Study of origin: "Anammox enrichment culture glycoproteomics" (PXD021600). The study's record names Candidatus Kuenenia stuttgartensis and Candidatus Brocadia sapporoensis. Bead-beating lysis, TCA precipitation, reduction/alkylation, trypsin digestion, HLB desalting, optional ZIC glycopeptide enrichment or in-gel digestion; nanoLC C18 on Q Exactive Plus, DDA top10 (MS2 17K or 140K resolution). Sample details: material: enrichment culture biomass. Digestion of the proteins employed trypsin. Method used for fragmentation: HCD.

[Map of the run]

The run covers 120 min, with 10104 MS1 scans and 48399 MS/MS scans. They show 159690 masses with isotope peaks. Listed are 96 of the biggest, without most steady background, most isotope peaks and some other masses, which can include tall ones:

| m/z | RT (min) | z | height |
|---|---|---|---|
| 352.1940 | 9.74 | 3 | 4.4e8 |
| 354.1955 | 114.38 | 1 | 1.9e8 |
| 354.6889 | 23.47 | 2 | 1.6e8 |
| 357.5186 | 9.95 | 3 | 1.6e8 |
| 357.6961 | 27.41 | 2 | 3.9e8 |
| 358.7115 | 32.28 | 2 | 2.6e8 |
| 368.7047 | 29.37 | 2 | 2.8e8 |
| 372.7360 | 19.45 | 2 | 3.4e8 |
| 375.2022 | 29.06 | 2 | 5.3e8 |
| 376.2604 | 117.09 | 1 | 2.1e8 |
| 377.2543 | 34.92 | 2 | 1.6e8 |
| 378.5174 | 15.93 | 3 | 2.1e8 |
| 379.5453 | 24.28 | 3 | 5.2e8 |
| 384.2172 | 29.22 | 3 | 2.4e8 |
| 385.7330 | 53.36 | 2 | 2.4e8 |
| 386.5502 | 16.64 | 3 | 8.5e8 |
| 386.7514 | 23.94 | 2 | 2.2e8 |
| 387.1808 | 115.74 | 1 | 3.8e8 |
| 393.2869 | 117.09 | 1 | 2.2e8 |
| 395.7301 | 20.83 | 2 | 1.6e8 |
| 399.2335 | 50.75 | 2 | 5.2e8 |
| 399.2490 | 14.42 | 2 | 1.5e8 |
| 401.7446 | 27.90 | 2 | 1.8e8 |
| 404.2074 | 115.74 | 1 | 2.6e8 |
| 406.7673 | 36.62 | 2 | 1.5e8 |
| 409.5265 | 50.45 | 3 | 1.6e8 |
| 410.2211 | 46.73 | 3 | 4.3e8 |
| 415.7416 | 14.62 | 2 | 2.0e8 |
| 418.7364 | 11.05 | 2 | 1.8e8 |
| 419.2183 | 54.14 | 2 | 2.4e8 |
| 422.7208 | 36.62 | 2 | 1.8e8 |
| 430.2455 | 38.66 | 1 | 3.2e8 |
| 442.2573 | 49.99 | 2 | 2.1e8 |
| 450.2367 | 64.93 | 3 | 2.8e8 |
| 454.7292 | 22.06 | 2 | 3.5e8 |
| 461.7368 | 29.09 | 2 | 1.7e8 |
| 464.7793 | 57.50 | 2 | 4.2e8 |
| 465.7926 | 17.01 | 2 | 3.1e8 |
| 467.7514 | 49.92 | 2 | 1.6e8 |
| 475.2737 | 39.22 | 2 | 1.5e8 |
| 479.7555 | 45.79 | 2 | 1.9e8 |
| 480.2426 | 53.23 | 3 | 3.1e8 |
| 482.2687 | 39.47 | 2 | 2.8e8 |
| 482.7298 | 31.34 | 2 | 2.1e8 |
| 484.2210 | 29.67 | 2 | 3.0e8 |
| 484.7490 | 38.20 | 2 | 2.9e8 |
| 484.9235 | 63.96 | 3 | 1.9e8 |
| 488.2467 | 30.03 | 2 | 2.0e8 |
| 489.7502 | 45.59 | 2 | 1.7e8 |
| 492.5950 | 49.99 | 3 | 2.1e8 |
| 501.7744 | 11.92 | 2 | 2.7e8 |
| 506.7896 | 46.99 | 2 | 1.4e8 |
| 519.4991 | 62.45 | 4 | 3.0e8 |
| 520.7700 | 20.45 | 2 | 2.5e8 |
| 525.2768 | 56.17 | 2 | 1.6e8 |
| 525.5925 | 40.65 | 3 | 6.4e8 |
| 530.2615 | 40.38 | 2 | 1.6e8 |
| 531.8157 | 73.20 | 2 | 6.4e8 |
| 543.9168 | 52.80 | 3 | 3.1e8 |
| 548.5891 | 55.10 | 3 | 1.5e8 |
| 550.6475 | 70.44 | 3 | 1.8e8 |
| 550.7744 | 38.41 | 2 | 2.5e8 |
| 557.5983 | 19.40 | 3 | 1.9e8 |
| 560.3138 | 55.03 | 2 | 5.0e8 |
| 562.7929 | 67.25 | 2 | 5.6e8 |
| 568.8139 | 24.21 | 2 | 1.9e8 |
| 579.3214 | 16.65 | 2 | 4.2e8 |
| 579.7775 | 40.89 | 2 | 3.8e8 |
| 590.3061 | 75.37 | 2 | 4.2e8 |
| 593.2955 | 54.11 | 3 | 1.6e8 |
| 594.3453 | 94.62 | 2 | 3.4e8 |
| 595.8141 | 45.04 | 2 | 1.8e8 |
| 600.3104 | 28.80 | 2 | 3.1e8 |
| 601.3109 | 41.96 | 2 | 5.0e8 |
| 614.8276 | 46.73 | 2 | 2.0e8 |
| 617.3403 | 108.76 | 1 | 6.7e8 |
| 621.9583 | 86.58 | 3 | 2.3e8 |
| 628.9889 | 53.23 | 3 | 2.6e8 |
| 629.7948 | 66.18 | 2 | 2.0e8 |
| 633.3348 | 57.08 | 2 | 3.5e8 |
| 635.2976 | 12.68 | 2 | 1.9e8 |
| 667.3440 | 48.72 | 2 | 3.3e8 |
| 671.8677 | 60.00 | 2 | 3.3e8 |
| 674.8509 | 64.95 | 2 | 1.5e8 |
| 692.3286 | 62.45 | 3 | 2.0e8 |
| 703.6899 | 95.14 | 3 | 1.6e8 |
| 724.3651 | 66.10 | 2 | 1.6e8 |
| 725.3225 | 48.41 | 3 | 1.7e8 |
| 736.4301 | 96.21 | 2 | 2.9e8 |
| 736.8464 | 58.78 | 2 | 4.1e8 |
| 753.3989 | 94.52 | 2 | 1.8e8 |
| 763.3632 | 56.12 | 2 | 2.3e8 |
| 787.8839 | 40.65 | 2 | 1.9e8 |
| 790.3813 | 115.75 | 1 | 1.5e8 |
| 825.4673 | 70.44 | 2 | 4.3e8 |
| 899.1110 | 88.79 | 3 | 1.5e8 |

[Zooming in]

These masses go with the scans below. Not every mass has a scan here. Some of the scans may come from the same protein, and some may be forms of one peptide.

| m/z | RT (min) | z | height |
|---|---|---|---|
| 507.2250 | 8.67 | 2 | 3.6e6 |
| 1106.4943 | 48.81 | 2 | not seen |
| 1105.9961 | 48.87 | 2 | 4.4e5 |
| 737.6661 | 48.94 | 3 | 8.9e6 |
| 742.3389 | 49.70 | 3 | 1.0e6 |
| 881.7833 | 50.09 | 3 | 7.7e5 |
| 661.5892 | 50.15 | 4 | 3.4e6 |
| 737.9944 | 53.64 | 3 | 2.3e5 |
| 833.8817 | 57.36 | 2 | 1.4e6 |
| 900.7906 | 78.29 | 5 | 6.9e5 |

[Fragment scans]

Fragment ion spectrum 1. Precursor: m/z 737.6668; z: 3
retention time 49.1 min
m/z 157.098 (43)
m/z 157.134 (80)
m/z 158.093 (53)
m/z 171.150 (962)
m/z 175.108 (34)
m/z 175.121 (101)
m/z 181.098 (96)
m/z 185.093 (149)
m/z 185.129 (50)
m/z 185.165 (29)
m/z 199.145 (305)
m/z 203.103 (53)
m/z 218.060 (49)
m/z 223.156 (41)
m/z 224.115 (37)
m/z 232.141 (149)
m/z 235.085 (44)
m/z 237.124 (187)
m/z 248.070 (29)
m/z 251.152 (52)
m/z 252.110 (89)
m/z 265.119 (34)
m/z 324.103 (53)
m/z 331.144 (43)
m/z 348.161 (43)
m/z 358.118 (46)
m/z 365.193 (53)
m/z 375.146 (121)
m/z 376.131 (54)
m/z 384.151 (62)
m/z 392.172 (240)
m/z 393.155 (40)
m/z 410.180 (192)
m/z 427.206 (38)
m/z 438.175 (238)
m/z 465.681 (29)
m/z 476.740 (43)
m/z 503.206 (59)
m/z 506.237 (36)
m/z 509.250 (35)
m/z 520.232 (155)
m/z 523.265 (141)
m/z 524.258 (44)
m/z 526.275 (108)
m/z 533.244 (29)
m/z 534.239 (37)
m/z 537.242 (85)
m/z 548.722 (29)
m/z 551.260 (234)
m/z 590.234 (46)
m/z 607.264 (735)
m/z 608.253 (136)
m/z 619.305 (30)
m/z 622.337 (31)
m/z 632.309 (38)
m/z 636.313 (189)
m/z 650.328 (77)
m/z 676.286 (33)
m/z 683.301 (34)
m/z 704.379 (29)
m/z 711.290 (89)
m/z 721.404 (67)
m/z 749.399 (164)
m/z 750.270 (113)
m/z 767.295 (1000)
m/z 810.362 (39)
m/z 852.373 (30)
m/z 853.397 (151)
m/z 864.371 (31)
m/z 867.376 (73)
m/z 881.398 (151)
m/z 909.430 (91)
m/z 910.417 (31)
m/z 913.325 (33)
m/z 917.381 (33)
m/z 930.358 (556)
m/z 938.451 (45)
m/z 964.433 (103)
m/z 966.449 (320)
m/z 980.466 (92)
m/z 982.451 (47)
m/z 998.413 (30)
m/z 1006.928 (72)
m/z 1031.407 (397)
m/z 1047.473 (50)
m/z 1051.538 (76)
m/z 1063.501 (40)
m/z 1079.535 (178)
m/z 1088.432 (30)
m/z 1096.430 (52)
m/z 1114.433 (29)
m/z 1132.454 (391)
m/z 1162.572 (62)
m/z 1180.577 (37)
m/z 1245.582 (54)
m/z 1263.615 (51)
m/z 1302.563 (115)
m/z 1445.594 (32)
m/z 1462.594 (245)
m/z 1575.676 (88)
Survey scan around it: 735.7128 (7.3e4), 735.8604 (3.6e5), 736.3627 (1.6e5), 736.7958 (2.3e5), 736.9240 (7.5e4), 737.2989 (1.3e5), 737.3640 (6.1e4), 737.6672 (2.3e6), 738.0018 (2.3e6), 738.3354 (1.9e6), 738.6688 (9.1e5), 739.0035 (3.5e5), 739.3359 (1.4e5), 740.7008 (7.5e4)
Proposed peptide: VVGENHIC[Carbamidomethyl]GITTYC[Carbamidomethyl]SQC[Carbamidomethyl]GR, 0.99
Protein: Exported protein (KsCSTR_04920, Q1Q090, Kuenenia stuttgartiensis)
Fragment ions: 157.098 [internal-VG]; 158.093 [y1-NH3]; 171.150 [a2]; 175.108 [internal-TT-CO]; 175.121 [y1]; 185.093 [internal-TT-H2O]; 199.145 [b2]; 203.103 [internal-TT]; 218.060 [internal-C[Carbamidomethyl]G]; 223.156 [internal-HI-CO]; 224.115 [internal-NH-CO]; 232.141 [y2]; 237.124 [internal-TY-CO]; 248.070 [internal-C[Carbamidomethyl]S]; 251.152 [internal-HI]; 252.110 [internal-NH]; 265.119 [internal-TY]; 324.103 [internal-YC[Carbamidomethyl]]; 331.144 [internal-IC[Carbamidomethyl]G]; 358.118 [internal-C[Carbamidomethyl]SQ-H2O]; 365.193 [internal-NHI]; 375.146 [y3-NH3]; 376.131 [internal-C[Carbamidomethyl]SQ]; 384.151 [y6++]; 392.172 [y3]; 438.175 [internal-GENH]; 465.681 [y7++]; 503.206 [y4-NH3]; 520.232 [y4]; 590.234 [y5-NH3]; 607.264 [y5]; 632.309 [b12-H2O++]; 636.313 [b6]; 721.404 [a7]; 749.399 [b7]; 750.270 [y6-NH3]; 767.295 [y6]; 909.430 [b8]; 910.417 [b16++]; 913.325 [y7-NH3]; 930.358 [y7]; 938.451 [a9]; 966.449 [b9]; 998.413 [y17-NH3++]; 1006.928 [y17++]; 1031.407 [y8]; 1051.538 [a10]; 1079.535 [b10]; 1132.454 [y9]; 1162.572 [b11-H2O]; 1180.577 [b11]; 1263.615 [b12-H2O]; 1302.563 [y11]; 1462.594 [y12]; 1575.676 [y13]

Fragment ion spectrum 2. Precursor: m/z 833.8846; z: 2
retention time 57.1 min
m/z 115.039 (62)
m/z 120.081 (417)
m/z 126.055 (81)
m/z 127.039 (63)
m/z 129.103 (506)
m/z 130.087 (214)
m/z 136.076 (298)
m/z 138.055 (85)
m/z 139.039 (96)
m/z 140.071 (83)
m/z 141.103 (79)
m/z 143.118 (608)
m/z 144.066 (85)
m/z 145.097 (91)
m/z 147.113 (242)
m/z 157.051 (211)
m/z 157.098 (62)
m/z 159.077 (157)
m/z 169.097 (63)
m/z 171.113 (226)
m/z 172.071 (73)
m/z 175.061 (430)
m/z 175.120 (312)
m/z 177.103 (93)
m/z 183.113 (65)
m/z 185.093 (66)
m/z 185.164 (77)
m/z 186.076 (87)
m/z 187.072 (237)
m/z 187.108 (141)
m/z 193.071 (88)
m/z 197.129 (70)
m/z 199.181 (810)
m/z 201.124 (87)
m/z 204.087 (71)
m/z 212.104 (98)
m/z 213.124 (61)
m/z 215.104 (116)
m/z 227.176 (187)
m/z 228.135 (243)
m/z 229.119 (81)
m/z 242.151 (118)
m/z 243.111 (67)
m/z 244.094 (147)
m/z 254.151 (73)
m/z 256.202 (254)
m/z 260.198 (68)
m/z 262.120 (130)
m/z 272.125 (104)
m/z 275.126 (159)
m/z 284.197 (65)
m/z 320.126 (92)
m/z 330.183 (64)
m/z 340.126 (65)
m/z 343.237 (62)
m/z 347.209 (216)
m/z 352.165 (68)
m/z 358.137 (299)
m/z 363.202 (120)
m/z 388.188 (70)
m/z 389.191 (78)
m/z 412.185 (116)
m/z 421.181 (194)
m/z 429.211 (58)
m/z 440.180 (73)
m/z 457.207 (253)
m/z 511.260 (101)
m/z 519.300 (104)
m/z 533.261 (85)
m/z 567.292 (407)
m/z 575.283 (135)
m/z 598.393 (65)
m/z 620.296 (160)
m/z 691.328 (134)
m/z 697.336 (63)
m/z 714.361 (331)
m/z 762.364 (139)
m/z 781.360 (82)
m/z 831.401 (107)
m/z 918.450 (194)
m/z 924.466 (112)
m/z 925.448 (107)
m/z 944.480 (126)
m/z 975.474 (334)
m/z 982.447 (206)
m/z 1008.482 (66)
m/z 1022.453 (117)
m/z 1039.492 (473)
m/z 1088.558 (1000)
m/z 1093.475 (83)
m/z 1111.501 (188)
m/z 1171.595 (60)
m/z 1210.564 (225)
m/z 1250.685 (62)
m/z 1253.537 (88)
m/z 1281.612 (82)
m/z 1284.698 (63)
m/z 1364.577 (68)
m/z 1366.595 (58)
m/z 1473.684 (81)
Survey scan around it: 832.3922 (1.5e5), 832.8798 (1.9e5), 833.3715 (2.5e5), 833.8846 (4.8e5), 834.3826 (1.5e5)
Proposed peptide: DAGNVVEGYAASQEEK, 0.99
Protein: Uncharacterized protein (KsCSTR_02810, Q1PY34, Kuenenia stuttgartiensis)
Fragment ions: 129.103 [y1-H2O]; 130.087 [y1-NH3]; 136.076 [immonium Y]; 147.113 [y1]; 159.077 [a2]; 187.072 [b2]; 243.111 [internal-AGN]; 244.094 [b3]; 340.126 [b4-H2O]; 358.137 [b4]; 429.211 [a5]; 440.180 [b5-NH3]; 457.207 [b5]; 533.261 [y4]; 620.296 [y5]; 691.328 [y6]; 762.364 [y7]; 982.447 [y9]; 1093.475 [y10-H2O]; 1111.501 [y10]; 1210.564 [y11]

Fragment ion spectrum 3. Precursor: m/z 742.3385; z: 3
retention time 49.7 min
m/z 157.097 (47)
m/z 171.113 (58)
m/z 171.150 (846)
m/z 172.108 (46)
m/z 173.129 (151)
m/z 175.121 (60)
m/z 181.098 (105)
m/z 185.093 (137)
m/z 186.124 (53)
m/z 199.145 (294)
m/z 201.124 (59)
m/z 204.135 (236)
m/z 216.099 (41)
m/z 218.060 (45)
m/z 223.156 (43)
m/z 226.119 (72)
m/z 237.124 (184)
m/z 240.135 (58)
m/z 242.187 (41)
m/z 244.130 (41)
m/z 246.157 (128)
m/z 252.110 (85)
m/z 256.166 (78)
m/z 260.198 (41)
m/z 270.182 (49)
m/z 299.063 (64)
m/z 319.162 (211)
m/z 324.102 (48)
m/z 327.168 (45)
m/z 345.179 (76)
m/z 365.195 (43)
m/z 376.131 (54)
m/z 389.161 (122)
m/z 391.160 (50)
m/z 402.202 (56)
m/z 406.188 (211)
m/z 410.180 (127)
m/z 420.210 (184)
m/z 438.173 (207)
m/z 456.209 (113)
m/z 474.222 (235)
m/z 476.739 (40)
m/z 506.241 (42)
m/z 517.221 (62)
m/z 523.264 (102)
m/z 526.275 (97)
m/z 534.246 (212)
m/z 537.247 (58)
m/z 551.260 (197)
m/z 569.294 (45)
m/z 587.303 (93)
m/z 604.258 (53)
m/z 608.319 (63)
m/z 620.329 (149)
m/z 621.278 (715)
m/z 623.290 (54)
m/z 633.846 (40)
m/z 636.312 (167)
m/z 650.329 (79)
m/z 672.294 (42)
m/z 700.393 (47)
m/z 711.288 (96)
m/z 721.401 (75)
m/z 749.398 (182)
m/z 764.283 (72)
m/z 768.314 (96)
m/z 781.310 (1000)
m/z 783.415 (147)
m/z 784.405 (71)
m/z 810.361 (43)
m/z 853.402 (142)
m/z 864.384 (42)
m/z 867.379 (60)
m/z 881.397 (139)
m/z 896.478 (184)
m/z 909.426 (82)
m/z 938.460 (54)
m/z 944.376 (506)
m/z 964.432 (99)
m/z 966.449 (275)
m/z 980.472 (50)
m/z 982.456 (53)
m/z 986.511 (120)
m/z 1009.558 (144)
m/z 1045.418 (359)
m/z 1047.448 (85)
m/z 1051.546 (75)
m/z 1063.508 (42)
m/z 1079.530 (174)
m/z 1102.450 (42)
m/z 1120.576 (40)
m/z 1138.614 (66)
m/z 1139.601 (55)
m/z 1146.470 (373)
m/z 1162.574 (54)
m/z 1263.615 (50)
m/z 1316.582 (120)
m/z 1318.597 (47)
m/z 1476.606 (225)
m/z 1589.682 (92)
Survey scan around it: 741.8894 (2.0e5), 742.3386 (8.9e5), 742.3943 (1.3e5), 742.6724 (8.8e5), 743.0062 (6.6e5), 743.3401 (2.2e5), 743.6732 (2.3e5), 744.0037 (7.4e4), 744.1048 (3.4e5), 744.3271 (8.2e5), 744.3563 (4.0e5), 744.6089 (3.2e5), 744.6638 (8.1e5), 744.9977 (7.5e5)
Against scan 1, the neutral mass is about 14.02 Da heavier. Shared peaks include scan 1's b2, b6, b7, b8, b9 and b10. Shifted by that mass: scan 1's y2 to 246.157, y3 to 406.188, y4 to 534.246, y5 to 621.278, y6 to 781.310.
Proposed peptide: VVGENHIC[Carbamidomethyl]GITTYC[Carbamidomethyl]SQC[Carbamidomethyl]GR[Methyl], 0.85
Protein: Exported protein (KsCSTR_04920, Q1Q090, Kuenenia stuttgartiensis)
Fragment ions: 157.097 [internal-VG]; 171.113 [internal-GI]; 171.150 [a2]; 172.108 [y1-NH3]; 199.145 [b2]; 216.099 [internal-SQ]; 218.060 [internal-C[Carbamidomethyl]G]; 246.157 [y2]; 252.110 [internal-NH]; 256.166 [b3]; 324.102 [internal-YC[Carbamidomethyl]]; 365.195 [internal-NHI]; 376.131 [internal-C[Carbamidomethyl]SQ]; 389.161 [y3-NH3]; 391.160 [y6++]; 406.188 [y3]; 438.173 [internal-GENH]; 517.221 [y4-NH3]; 534.246 [y4]; 604.258 [y5-NH3]; 608.319 [a6]; 621.278 [y5]; 636.312 [b6]; 721.401 [a7]; 749.398 [b7]; 764.283 [y6-NH3]; 781.310 [y6]; 909.426 [b8]; 938.460 [a9]; 944.376 [y7]; 966.449 [b9]; 1045.418 [y8]; 1079.530 [b10]; 1146.470 [y9]; 1162.574 [b11-H2O]; 1263.615 [b12-H2O]; 1316.582 [y11]; 1476.606 [y12]; 1589.682 [y13]

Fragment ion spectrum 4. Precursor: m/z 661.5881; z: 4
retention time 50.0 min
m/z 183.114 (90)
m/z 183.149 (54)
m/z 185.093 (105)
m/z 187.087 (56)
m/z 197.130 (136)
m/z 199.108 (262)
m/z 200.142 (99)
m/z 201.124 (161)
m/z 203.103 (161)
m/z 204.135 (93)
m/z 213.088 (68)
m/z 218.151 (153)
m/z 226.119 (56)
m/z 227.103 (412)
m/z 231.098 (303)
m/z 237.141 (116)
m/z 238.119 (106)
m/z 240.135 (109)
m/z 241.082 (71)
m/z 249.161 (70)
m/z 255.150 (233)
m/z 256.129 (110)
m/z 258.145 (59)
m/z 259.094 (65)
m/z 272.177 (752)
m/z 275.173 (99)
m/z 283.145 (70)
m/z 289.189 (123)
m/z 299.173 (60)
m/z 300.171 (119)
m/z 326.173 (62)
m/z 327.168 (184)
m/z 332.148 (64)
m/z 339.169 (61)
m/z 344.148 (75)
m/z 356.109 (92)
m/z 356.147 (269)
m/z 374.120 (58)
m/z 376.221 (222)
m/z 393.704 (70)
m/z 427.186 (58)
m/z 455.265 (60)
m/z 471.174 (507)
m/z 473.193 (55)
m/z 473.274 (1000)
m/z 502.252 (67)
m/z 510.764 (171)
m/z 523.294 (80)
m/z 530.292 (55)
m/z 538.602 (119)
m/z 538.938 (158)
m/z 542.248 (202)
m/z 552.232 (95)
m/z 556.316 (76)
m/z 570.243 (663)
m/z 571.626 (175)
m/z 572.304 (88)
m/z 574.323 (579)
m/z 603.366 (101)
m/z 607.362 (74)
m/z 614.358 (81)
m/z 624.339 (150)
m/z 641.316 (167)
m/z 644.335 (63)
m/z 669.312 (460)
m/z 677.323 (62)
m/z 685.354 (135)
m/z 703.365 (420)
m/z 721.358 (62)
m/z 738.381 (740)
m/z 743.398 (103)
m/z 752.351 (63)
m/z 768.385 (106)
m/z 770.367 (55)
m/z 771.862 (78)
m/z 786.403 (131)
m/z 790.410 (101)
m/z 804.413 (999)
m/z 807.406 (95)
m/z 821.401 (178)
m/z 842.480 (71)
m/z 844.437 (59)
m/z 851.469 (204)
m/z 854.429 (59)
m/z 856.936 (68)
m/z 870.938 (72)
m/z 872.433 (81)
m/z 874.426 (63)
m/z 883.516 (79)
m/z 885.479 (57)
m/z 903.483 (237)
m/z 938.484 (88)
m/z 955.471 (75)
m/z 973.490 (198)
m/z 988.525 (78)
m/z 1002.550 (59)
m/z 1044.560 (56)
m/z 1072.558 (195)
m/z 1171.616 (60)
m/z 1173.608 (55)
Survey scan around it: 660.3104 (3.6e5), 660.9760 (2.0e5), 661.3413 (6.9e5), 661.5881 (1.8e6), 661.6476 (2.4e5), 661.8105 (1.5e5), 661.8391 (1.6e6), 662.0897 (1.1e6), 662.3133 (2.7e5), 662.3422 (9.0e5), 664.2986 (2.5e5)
Proposed peptide: VPEEDVVTEEKKEEVVTETPSAAK, 0.99
Protein: Exported protein (KsCSTR_04920, Q1Q090, Kuenenia stuttgartiensis)
Fragment ions: 185.093 [internal-PS]; 197.130 [b2]; 199.108 [internal-TP]; 200.142 [y2-H2O]; 201.124 [y2-NH3]; 203.103 [internal-TE-CO]; 213.088 [internal-TE-H2O]; 218.151 [y2]; 227.103 [internal-PE]; 231.098 [internal-TE]; 237.141 [y5++]; 238.119 [internal-PSA-H2O]; 240.135 [internal-EK-H2O]; 241.082 [internal-EE-H2O]; 256.129 [internal-PSA]; 258.145 [internal-EK]; 259.094 [internal-EE]; 289.189 [y3]; 326.173 [b3]; 327.168 [internal-PSAA]; 332.148 [internal-TET]; 344.148 [internal-EDV]; 356.109 [internal-EED-H2O]; 356.147 [internal-PEE]; 374.120 [internal-EED]; 376.221 [y4]; 393.704 [y8-H2O++]; 455.265 [y5-H2O]; 471.174 [internal-PEED]; 473.193 [internal-EEDV]; 473.274 [y5]; 542.248 [a5]; 552.232 [b5-H2O]; 556.316 [y6-H2O]; 570.243 [b5]; 574.323 [y6]; 641.316 [a6]; 669.312 [b6]; 685.354 [y7-H2O]; 703.365 [y7]; 768.385 [b7]; 786.403 [y8-H2O]; 804.413 [y8]; 821.401 [b14++]; 870.938 [b15++]; 885.479 [y9-H2O]; 903.483 [y9]; 938.484 [y17++]; 1002.550 [y10]

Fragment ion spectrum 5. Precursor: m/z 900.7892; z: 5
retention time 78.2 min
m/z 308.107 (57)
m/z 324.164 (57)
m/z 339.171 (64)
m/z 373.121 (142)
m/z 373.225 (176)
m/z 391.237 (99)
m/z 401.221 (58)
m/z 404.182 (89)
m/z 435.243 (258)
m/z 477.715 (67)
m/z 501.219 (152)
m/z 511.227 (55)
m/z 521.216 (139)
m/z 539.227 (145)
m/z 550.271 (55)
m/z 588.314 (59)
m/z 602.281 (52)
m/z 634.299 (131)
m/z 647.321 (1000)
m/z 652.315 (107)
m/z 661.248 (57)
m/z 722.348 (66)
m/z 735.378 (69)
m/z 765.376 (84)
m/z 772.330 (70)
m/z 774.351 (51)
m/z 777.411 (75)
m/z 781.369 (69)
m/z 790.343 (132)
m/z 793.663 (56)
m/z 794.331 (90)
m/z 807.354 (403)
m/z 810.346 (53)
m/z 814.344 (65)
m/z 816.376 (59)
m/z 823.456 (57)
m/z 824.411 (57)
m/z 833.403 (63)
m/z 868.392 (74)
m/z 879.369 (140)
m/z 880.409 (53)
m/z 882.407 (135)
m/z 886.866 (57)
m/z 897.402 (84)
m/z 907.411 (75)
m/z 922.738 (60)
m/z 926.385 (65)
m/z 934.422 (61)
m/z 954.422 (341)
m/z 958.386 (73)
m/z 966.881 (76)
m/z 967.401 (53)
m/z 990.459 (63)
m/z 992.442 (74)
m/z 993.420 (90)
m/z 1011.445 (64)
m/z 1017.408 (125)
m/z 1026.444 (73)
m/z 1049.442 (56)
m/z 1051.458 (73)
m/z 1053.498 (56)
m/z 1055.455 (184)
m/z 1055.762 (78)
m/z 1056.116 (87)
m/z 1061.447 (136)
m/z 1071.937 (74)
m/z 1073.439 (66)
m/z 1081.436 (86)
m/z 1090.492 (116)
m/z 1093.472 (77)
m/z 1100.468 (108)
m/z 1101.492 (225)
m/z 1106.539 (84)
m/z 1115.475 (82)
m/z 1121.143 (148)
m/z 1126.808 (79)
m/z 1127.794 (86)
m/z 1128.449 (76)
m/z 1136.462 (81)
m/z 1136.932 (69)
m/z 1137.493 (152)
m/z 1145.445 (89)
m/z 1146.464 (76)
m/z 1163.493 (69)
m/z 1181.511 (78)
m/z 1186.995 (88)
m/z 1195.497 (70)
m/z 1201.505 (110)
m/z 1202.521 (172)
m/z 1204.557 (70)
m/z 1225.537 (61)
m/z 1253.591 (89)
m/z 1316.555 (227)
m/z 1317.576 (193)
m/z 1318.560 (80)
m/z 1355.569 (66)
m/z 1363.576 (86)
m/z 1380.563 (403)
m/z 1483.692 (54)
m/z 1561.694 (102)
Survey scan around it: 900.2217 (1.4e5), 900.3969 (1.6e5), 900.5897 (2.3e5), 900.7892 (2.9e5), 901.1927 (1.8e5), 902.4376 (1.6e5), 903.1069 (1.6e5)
Proposed peptide: EAGSGHIC[Carbamidomethyl]GTTQFC[Carbamidomethyl]HEC[Carbamidomethyl]VEEVGPN[Deamidated]HIC[Carbamidomethyl]DLTFFC[Carbamidomethyl]PDC[Carbamidomethyl]KK selected as M+2, 0.55 or EAGSGHIC[Carbamidomethyl]GTTQFC[Carbamidomethyl]HEC[Carbamidomethyl]VEEVGPNHIC[Carbamidomethyl]DLTFFC[Carbamidomethyl]PDC[Carbamidomethyl]KK selected as M+3, 0.30
Deamidation and a 13C precursor both add about 1 Da.
Protein: Exported protein (KsCSTR_04920, Q1Q090, Kuenenia stuttgartiensis)
Fragment ions (best match): 324.164 [y5++]; 373.121 [internal-C[Carbamidomethyl]PD]; 404.182 [y6++]; 435.243 [y3]; 477.715 [y7++]; 501.219 [internal-PDC[Carbamidomethyl]K]; 511.227 [a6]; 521.216 [b6-H2O]; 539.227 [b6]; 550.271 [y4]; 634.299 [b7-H2O]; 647.321 [y5]; 652.315 [b7]; 794.331 [b8-H2O]; 807.354 [y6]; 886.866 [b16++]; 954.422 [y7]; 958.386 [b17-NH3++]; 966.881 [b17++]; 1051.458 [y25+++]; 1055.455 [y17++]; 1071.937 [b19-H2O++]; 1100.468 [y26+++]; 1101.492 [y8]; 1136.462 [b20-H2O++]; 1136.932 [b20-NH3++]; 1145.445 [b20++]; 1181.511 [b12-H2O]; 1202.521 [y9]; 1225.537 [y20-NH3++]; 1363.576 [y22++]

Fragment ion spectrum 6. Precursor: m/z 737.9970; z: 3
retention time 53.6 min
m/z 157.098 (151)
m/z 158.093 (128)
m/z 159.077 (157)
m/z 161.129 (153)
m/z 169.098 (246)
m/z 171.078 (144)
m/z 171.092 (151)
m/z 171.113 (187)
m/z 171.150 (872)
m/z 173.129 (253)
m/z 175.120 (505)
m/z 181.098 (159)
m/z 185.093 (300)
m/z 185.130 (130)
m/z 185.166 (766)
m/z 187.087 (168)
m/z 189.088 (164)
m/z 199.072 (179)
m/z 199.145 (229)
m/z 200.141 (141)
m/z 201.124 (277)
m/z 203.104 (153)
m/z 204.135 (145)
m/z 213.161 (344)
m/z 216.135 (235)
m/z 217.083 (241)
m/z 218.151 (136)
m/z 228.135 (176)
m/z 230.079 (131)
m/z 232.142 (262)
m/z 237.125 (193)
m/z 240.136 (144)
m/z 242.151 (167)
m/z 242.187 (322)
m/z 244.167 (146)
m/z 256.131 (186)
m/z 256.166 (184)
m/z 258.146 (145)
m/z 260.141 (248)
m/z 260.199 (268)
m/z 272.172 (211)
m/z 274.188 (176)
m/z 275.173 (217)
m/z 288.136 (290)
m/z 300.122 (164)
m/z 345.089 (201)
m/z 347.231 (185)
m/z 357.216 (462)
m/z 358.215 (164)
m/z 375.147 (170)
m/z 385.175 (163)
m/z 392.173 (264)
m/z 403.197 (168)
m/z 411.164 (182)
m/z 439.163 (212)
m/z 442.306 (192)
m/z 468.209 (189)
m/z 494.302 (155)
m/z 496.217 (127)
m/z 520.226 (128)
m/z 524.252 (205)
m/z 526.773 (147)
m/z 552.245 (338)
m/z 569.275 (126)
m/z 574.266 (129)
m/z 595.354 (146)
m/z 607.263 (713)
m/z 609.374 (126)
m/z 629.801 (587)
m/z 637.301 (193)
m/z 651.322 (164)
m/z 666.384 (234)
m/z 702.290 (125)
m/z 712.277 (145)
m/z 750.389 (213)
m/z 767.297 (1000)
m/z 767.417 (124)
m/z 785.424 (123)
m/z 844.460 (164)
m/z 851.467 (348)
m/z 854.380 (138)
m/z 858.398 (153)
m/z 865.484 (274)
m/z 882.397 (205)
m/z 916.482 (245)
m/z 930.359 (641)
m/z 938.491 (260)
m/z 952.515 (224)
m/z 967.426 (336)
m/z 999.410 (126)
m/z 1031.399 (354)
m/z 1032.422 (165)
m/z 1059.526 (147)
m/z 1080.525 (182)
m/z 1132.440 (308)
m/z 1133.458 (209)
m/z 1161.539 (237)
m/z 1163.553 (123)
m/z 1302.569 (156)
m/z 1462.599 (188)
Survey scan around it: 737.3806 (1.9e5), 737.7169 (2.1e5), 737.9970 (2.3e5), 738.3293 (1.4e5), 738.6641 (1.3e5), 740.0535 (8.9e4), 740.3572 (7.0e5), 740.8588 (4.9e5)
Against scan 1, the neutral mass is about 0.99 Da heavier. Recurring here: scan 1's y4, y5, y6, y7, y8, y9, y11 and y12. Shifted by that mass: that scan's b6 to 637.301, b7 to 750.389, b9 to 967.426, b10 to 1080.525.
Proposed peptide: VVGEN[Deamidated]HIC[Carbamidomethyl]GITTYC[Carbamidomethyl]SQC[Carbamidomethyl]GR, 0.95
Protein: Exported protein (KsCSTR_04920, Q1Q090, Kuenenia stuttgartiensis)
Fragment ions: 158.093 [y1-NH3]; 171.150 [a2]; 175.120 [y1]; 199.145 [b2]; 232.142 [y2]; 256.166 [b3]; 375.147 [y3-NH3]; 392.173 [y3]; 439.163 [internal-GEN[Deamidated]H]; 520.226 [y4]; 607.263 [y5]; 637.301 [b6]; 750.389 [b7]; 767.297 [y6]; 930.359 [y7]; 967.426 [b9]; 1031.399 [y8]; 1080.525 [b10]; 1132.440 [y9]; 1163.553 [b11-H2O]; 1302.569 [y11]; 1462.599 [y12]

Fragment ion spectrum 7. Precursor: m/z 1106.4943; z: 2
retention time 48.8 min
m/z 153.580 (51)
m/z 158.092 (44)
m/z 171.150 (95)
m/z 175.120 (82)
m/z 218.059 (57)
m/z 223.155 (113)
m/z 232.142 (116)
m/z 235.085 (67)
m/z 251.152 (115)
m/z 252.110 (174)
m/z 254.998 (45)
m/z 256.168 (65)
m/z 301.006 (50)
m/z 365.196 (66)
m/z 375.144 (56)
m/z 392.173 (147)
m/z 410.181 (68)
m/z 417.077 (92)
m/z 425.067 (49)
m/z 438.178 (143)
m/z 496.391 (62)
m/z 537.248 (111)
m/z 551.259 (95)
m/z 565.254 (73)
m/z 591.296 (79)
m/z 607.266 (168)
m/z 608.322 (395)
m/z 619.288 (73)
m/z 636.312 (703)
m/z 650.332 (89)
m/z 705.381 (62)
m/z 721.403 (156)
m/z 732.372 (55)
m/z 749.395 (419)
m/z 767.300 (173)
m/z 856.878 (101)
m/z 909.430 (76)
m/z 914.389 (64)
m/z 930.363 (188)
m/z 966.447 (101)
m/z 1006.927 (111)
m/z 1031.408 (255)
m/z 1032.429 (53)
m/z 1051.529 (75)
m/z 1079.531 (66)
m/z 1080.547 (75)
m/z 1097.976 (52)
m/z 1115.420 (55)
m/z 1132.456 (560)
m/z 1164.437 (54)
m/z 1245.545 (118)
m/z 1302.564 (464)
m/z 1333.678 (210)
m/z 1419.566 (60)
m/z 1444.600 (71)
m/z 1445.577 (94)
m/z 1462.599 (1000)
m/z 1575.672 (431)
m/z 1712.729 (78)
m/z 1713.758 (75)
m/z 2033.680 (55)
Proposed peptide: VVGENHIC[Carbamidomethyl]GITTYC[Carbamidomethyl]SQC[Carbamidomethyl]GR selected as M+1, 0.99
Protein: Exported protein (KsCSTR_04920, Q1Q090, Kuenenia stuttgartiensis)
Fragment ions: 158.092 [y1-NH3]; 171.150 [a2]; 175.120 [y1]; 218.059 [internal-C[Carbamidomethyl]G]; 223.155 [internal-HI-CO]; 232.142 [y2]; 251.152 [internal-HI]; 252.110 [internal-NH]; 256.168 [b3]; 365.196 [internal-NHI]; 375.144 [y3-NH3]; 392.173 [y3]; 438.178 [internal-GENH]; 607.266 [y5]; 608.322 [a6]; 619.288 [b6-NH3]; 636.312 [b6]; 721.403 [a7]; 732.372 [b7-NH3]; 749.395 [b7]; 767.300 [y6]; 856.878 [y14++]; 909.430 [b8]; 930.363 [y7]; 966.447 [b9]; 1006.927 [y17++]; 1031.408 [y8]; 1079.531 [b10]; 1115.420 [y9-NH3]; 1132.456 [y9]; 1245.545 [y10]; 1302.564 [y11]; 1444.600 [y12-H2O]; 1445.577 [y12-NH3]; 1462.599 [y12]; 1575.672 [y13]; 1712.729 [y14]

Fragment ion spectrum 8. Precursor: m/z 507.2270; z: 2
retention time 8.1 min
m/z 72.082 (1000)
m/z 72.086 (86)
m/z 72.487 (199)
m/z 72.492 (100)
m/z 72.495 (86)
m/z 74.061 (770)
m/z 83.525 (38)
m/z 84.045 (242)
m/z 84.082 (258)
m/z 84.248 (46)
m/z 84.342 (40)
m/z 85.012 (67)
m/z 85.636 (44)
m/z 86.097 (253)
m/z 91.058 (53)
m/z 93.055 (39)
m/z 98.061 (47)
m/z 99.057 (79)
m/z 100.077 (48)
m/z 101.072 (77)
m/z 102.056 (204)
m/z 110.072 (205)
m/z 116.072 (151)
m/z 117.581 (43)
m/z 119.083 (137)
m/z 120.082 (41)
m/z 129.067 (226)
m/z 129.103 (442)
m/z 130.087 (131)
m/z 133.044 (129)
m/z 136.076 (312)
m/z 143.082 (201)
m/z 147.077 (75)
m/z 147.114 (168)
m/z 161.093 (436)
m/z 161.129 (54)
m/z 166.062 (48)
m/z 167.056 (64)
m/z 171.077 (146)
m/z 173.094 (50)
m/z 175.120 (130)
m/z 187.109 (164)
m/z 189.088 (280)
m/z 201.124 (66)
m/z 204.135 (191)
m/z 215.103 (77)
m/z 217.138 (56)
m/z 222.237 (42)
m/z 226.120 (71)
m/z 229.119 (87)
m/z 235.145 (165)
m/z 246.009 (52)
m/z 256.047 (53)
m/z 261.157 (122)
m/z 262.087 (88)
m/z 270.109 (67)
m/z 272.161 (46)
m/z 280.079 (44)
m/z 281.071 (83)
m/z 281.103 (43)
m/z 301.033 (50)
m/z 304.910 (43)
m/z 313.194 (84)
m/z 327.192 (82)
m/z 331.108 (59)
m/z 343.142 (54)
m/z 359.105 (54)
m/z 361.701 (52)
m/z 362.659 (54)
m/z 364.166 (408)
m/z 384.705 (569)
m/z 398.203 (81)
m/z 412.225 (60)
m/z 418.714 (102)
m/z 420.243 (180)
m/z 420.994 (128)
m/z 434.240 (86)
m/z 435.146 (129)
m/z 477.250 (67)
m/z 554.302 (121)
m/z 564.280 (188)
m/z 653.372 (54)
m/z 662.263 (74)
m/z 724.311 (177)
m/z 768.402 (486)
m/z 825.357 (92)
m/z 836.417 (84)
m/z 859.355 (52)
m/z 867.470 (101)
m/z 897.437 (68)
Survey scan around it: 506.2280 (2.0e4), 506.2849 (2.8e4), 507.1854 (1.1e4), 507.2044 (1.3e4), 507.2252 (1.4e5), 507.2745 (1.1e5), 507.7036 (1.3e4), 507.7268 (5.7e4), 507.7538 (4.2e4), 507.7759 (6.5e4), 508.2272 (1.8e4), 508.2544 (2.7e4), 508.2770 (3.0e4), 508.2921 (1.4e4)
Proposed peptide: TSTC[Carbamidomethyl]SIC[Carbamidomethyl]GK, 0.99
Protein: Exported protein (KsCSTR_04920, Q1Q090, Kuenenia stuttgartiensis)
Fragment ions: 74.061 [a1]; 84.082 [immonium K-NH3]; 86.097 [immonium L/I]; 129.103 [y1-H2O]; 130.087 [y1-NH3]; 133.044 [immonium C(cam)]; 147.114 [y1]; 161.093 [a2]; 171.077 [b2-H2O]; 187.109 [y2-NH3]; 189.088 [b2]; 204.135 [y2]; 362.659 [y6++]; 364.166 [y3]; 477.250 [y4]; 564.280 [y5]; 724.311 [y6]; 825.357 [y7]

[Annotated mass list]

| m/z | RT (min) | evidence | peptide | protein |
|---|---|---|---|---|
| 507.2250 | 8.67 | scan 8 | TSTC[Carbamidomethyl]SIC[Carbamidomethyl]GK | Exported protein (Q1Q090) |
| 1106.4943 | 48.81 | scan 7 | VVGENHIC[Carbamidomethyl]GITTYC[Carbamidomethyl]SQC[Carbamidomethyl]GR selected as M+1 | Exported protein (Q1Q090) |
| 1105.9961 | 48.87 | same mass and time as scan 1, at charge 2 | VVGENHIC[Carbamidomethyl]GITTYC[Carbamidomethyl]SQC[Carbamidomethyl]GR | Exported protein (Q1Q090) |
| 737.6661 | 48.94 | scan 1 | VVGENHIC[Carbamidomethyl]GITTYC[Carbamidomethyl]SQC[Carbamidomethyl]GR | Exported protein (Q1Q090) |
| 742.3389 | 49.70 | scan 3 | VVGENHIC[Carbamidomethyl]GITTYC[Carbamidomethyl]SQC[Carbamidomethyl]GR[Methyl] | Exported protein (Q1Q090) |
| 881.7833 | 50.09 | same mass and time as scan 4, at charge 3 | VPEEDVVTEEKKEEVVTETPSAAK | Exported protein (Q1Q090) |
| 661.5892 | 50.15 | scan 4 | VPEEDVVTEEKKEEVVTETPSAAK | Exported protein (Q1Q090) |
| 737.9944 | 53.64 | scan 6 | VVGEN[Deamidated]HIC[Carbamidomethyl]GITTYC[Carbamidomethyl]SQC[Carbamidomethyl]GR | Exported protein (Q1Q090) |
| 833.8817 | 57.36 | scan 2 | DAGNVVEGYAASQEEK | Uncharacterized protein (Q1PY34) |
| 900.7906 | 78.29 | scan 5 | EAGSGHIC[Carbamidomethyl]GTTQFC[Carbamidomethyl]HEC[Carbamidomethyl]VEEVGPN[Deamidated]HIC[Carbamidomethyl]DLTFFC[Carbamidomethyl]PDC[Carbamidomethyl]KK selected as M+2 (uncertain) | Exported protein (Q1Q090) |

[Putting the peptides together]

- Scans 1, 3, 4, 5, 6, 7 and 8: 4 peptides of Exported protein (KsCSTR_04920, Q1Q090, Kuenenia stuttgartiensis). These scans cover residues 101-124 and 132-197 of its 282 residues.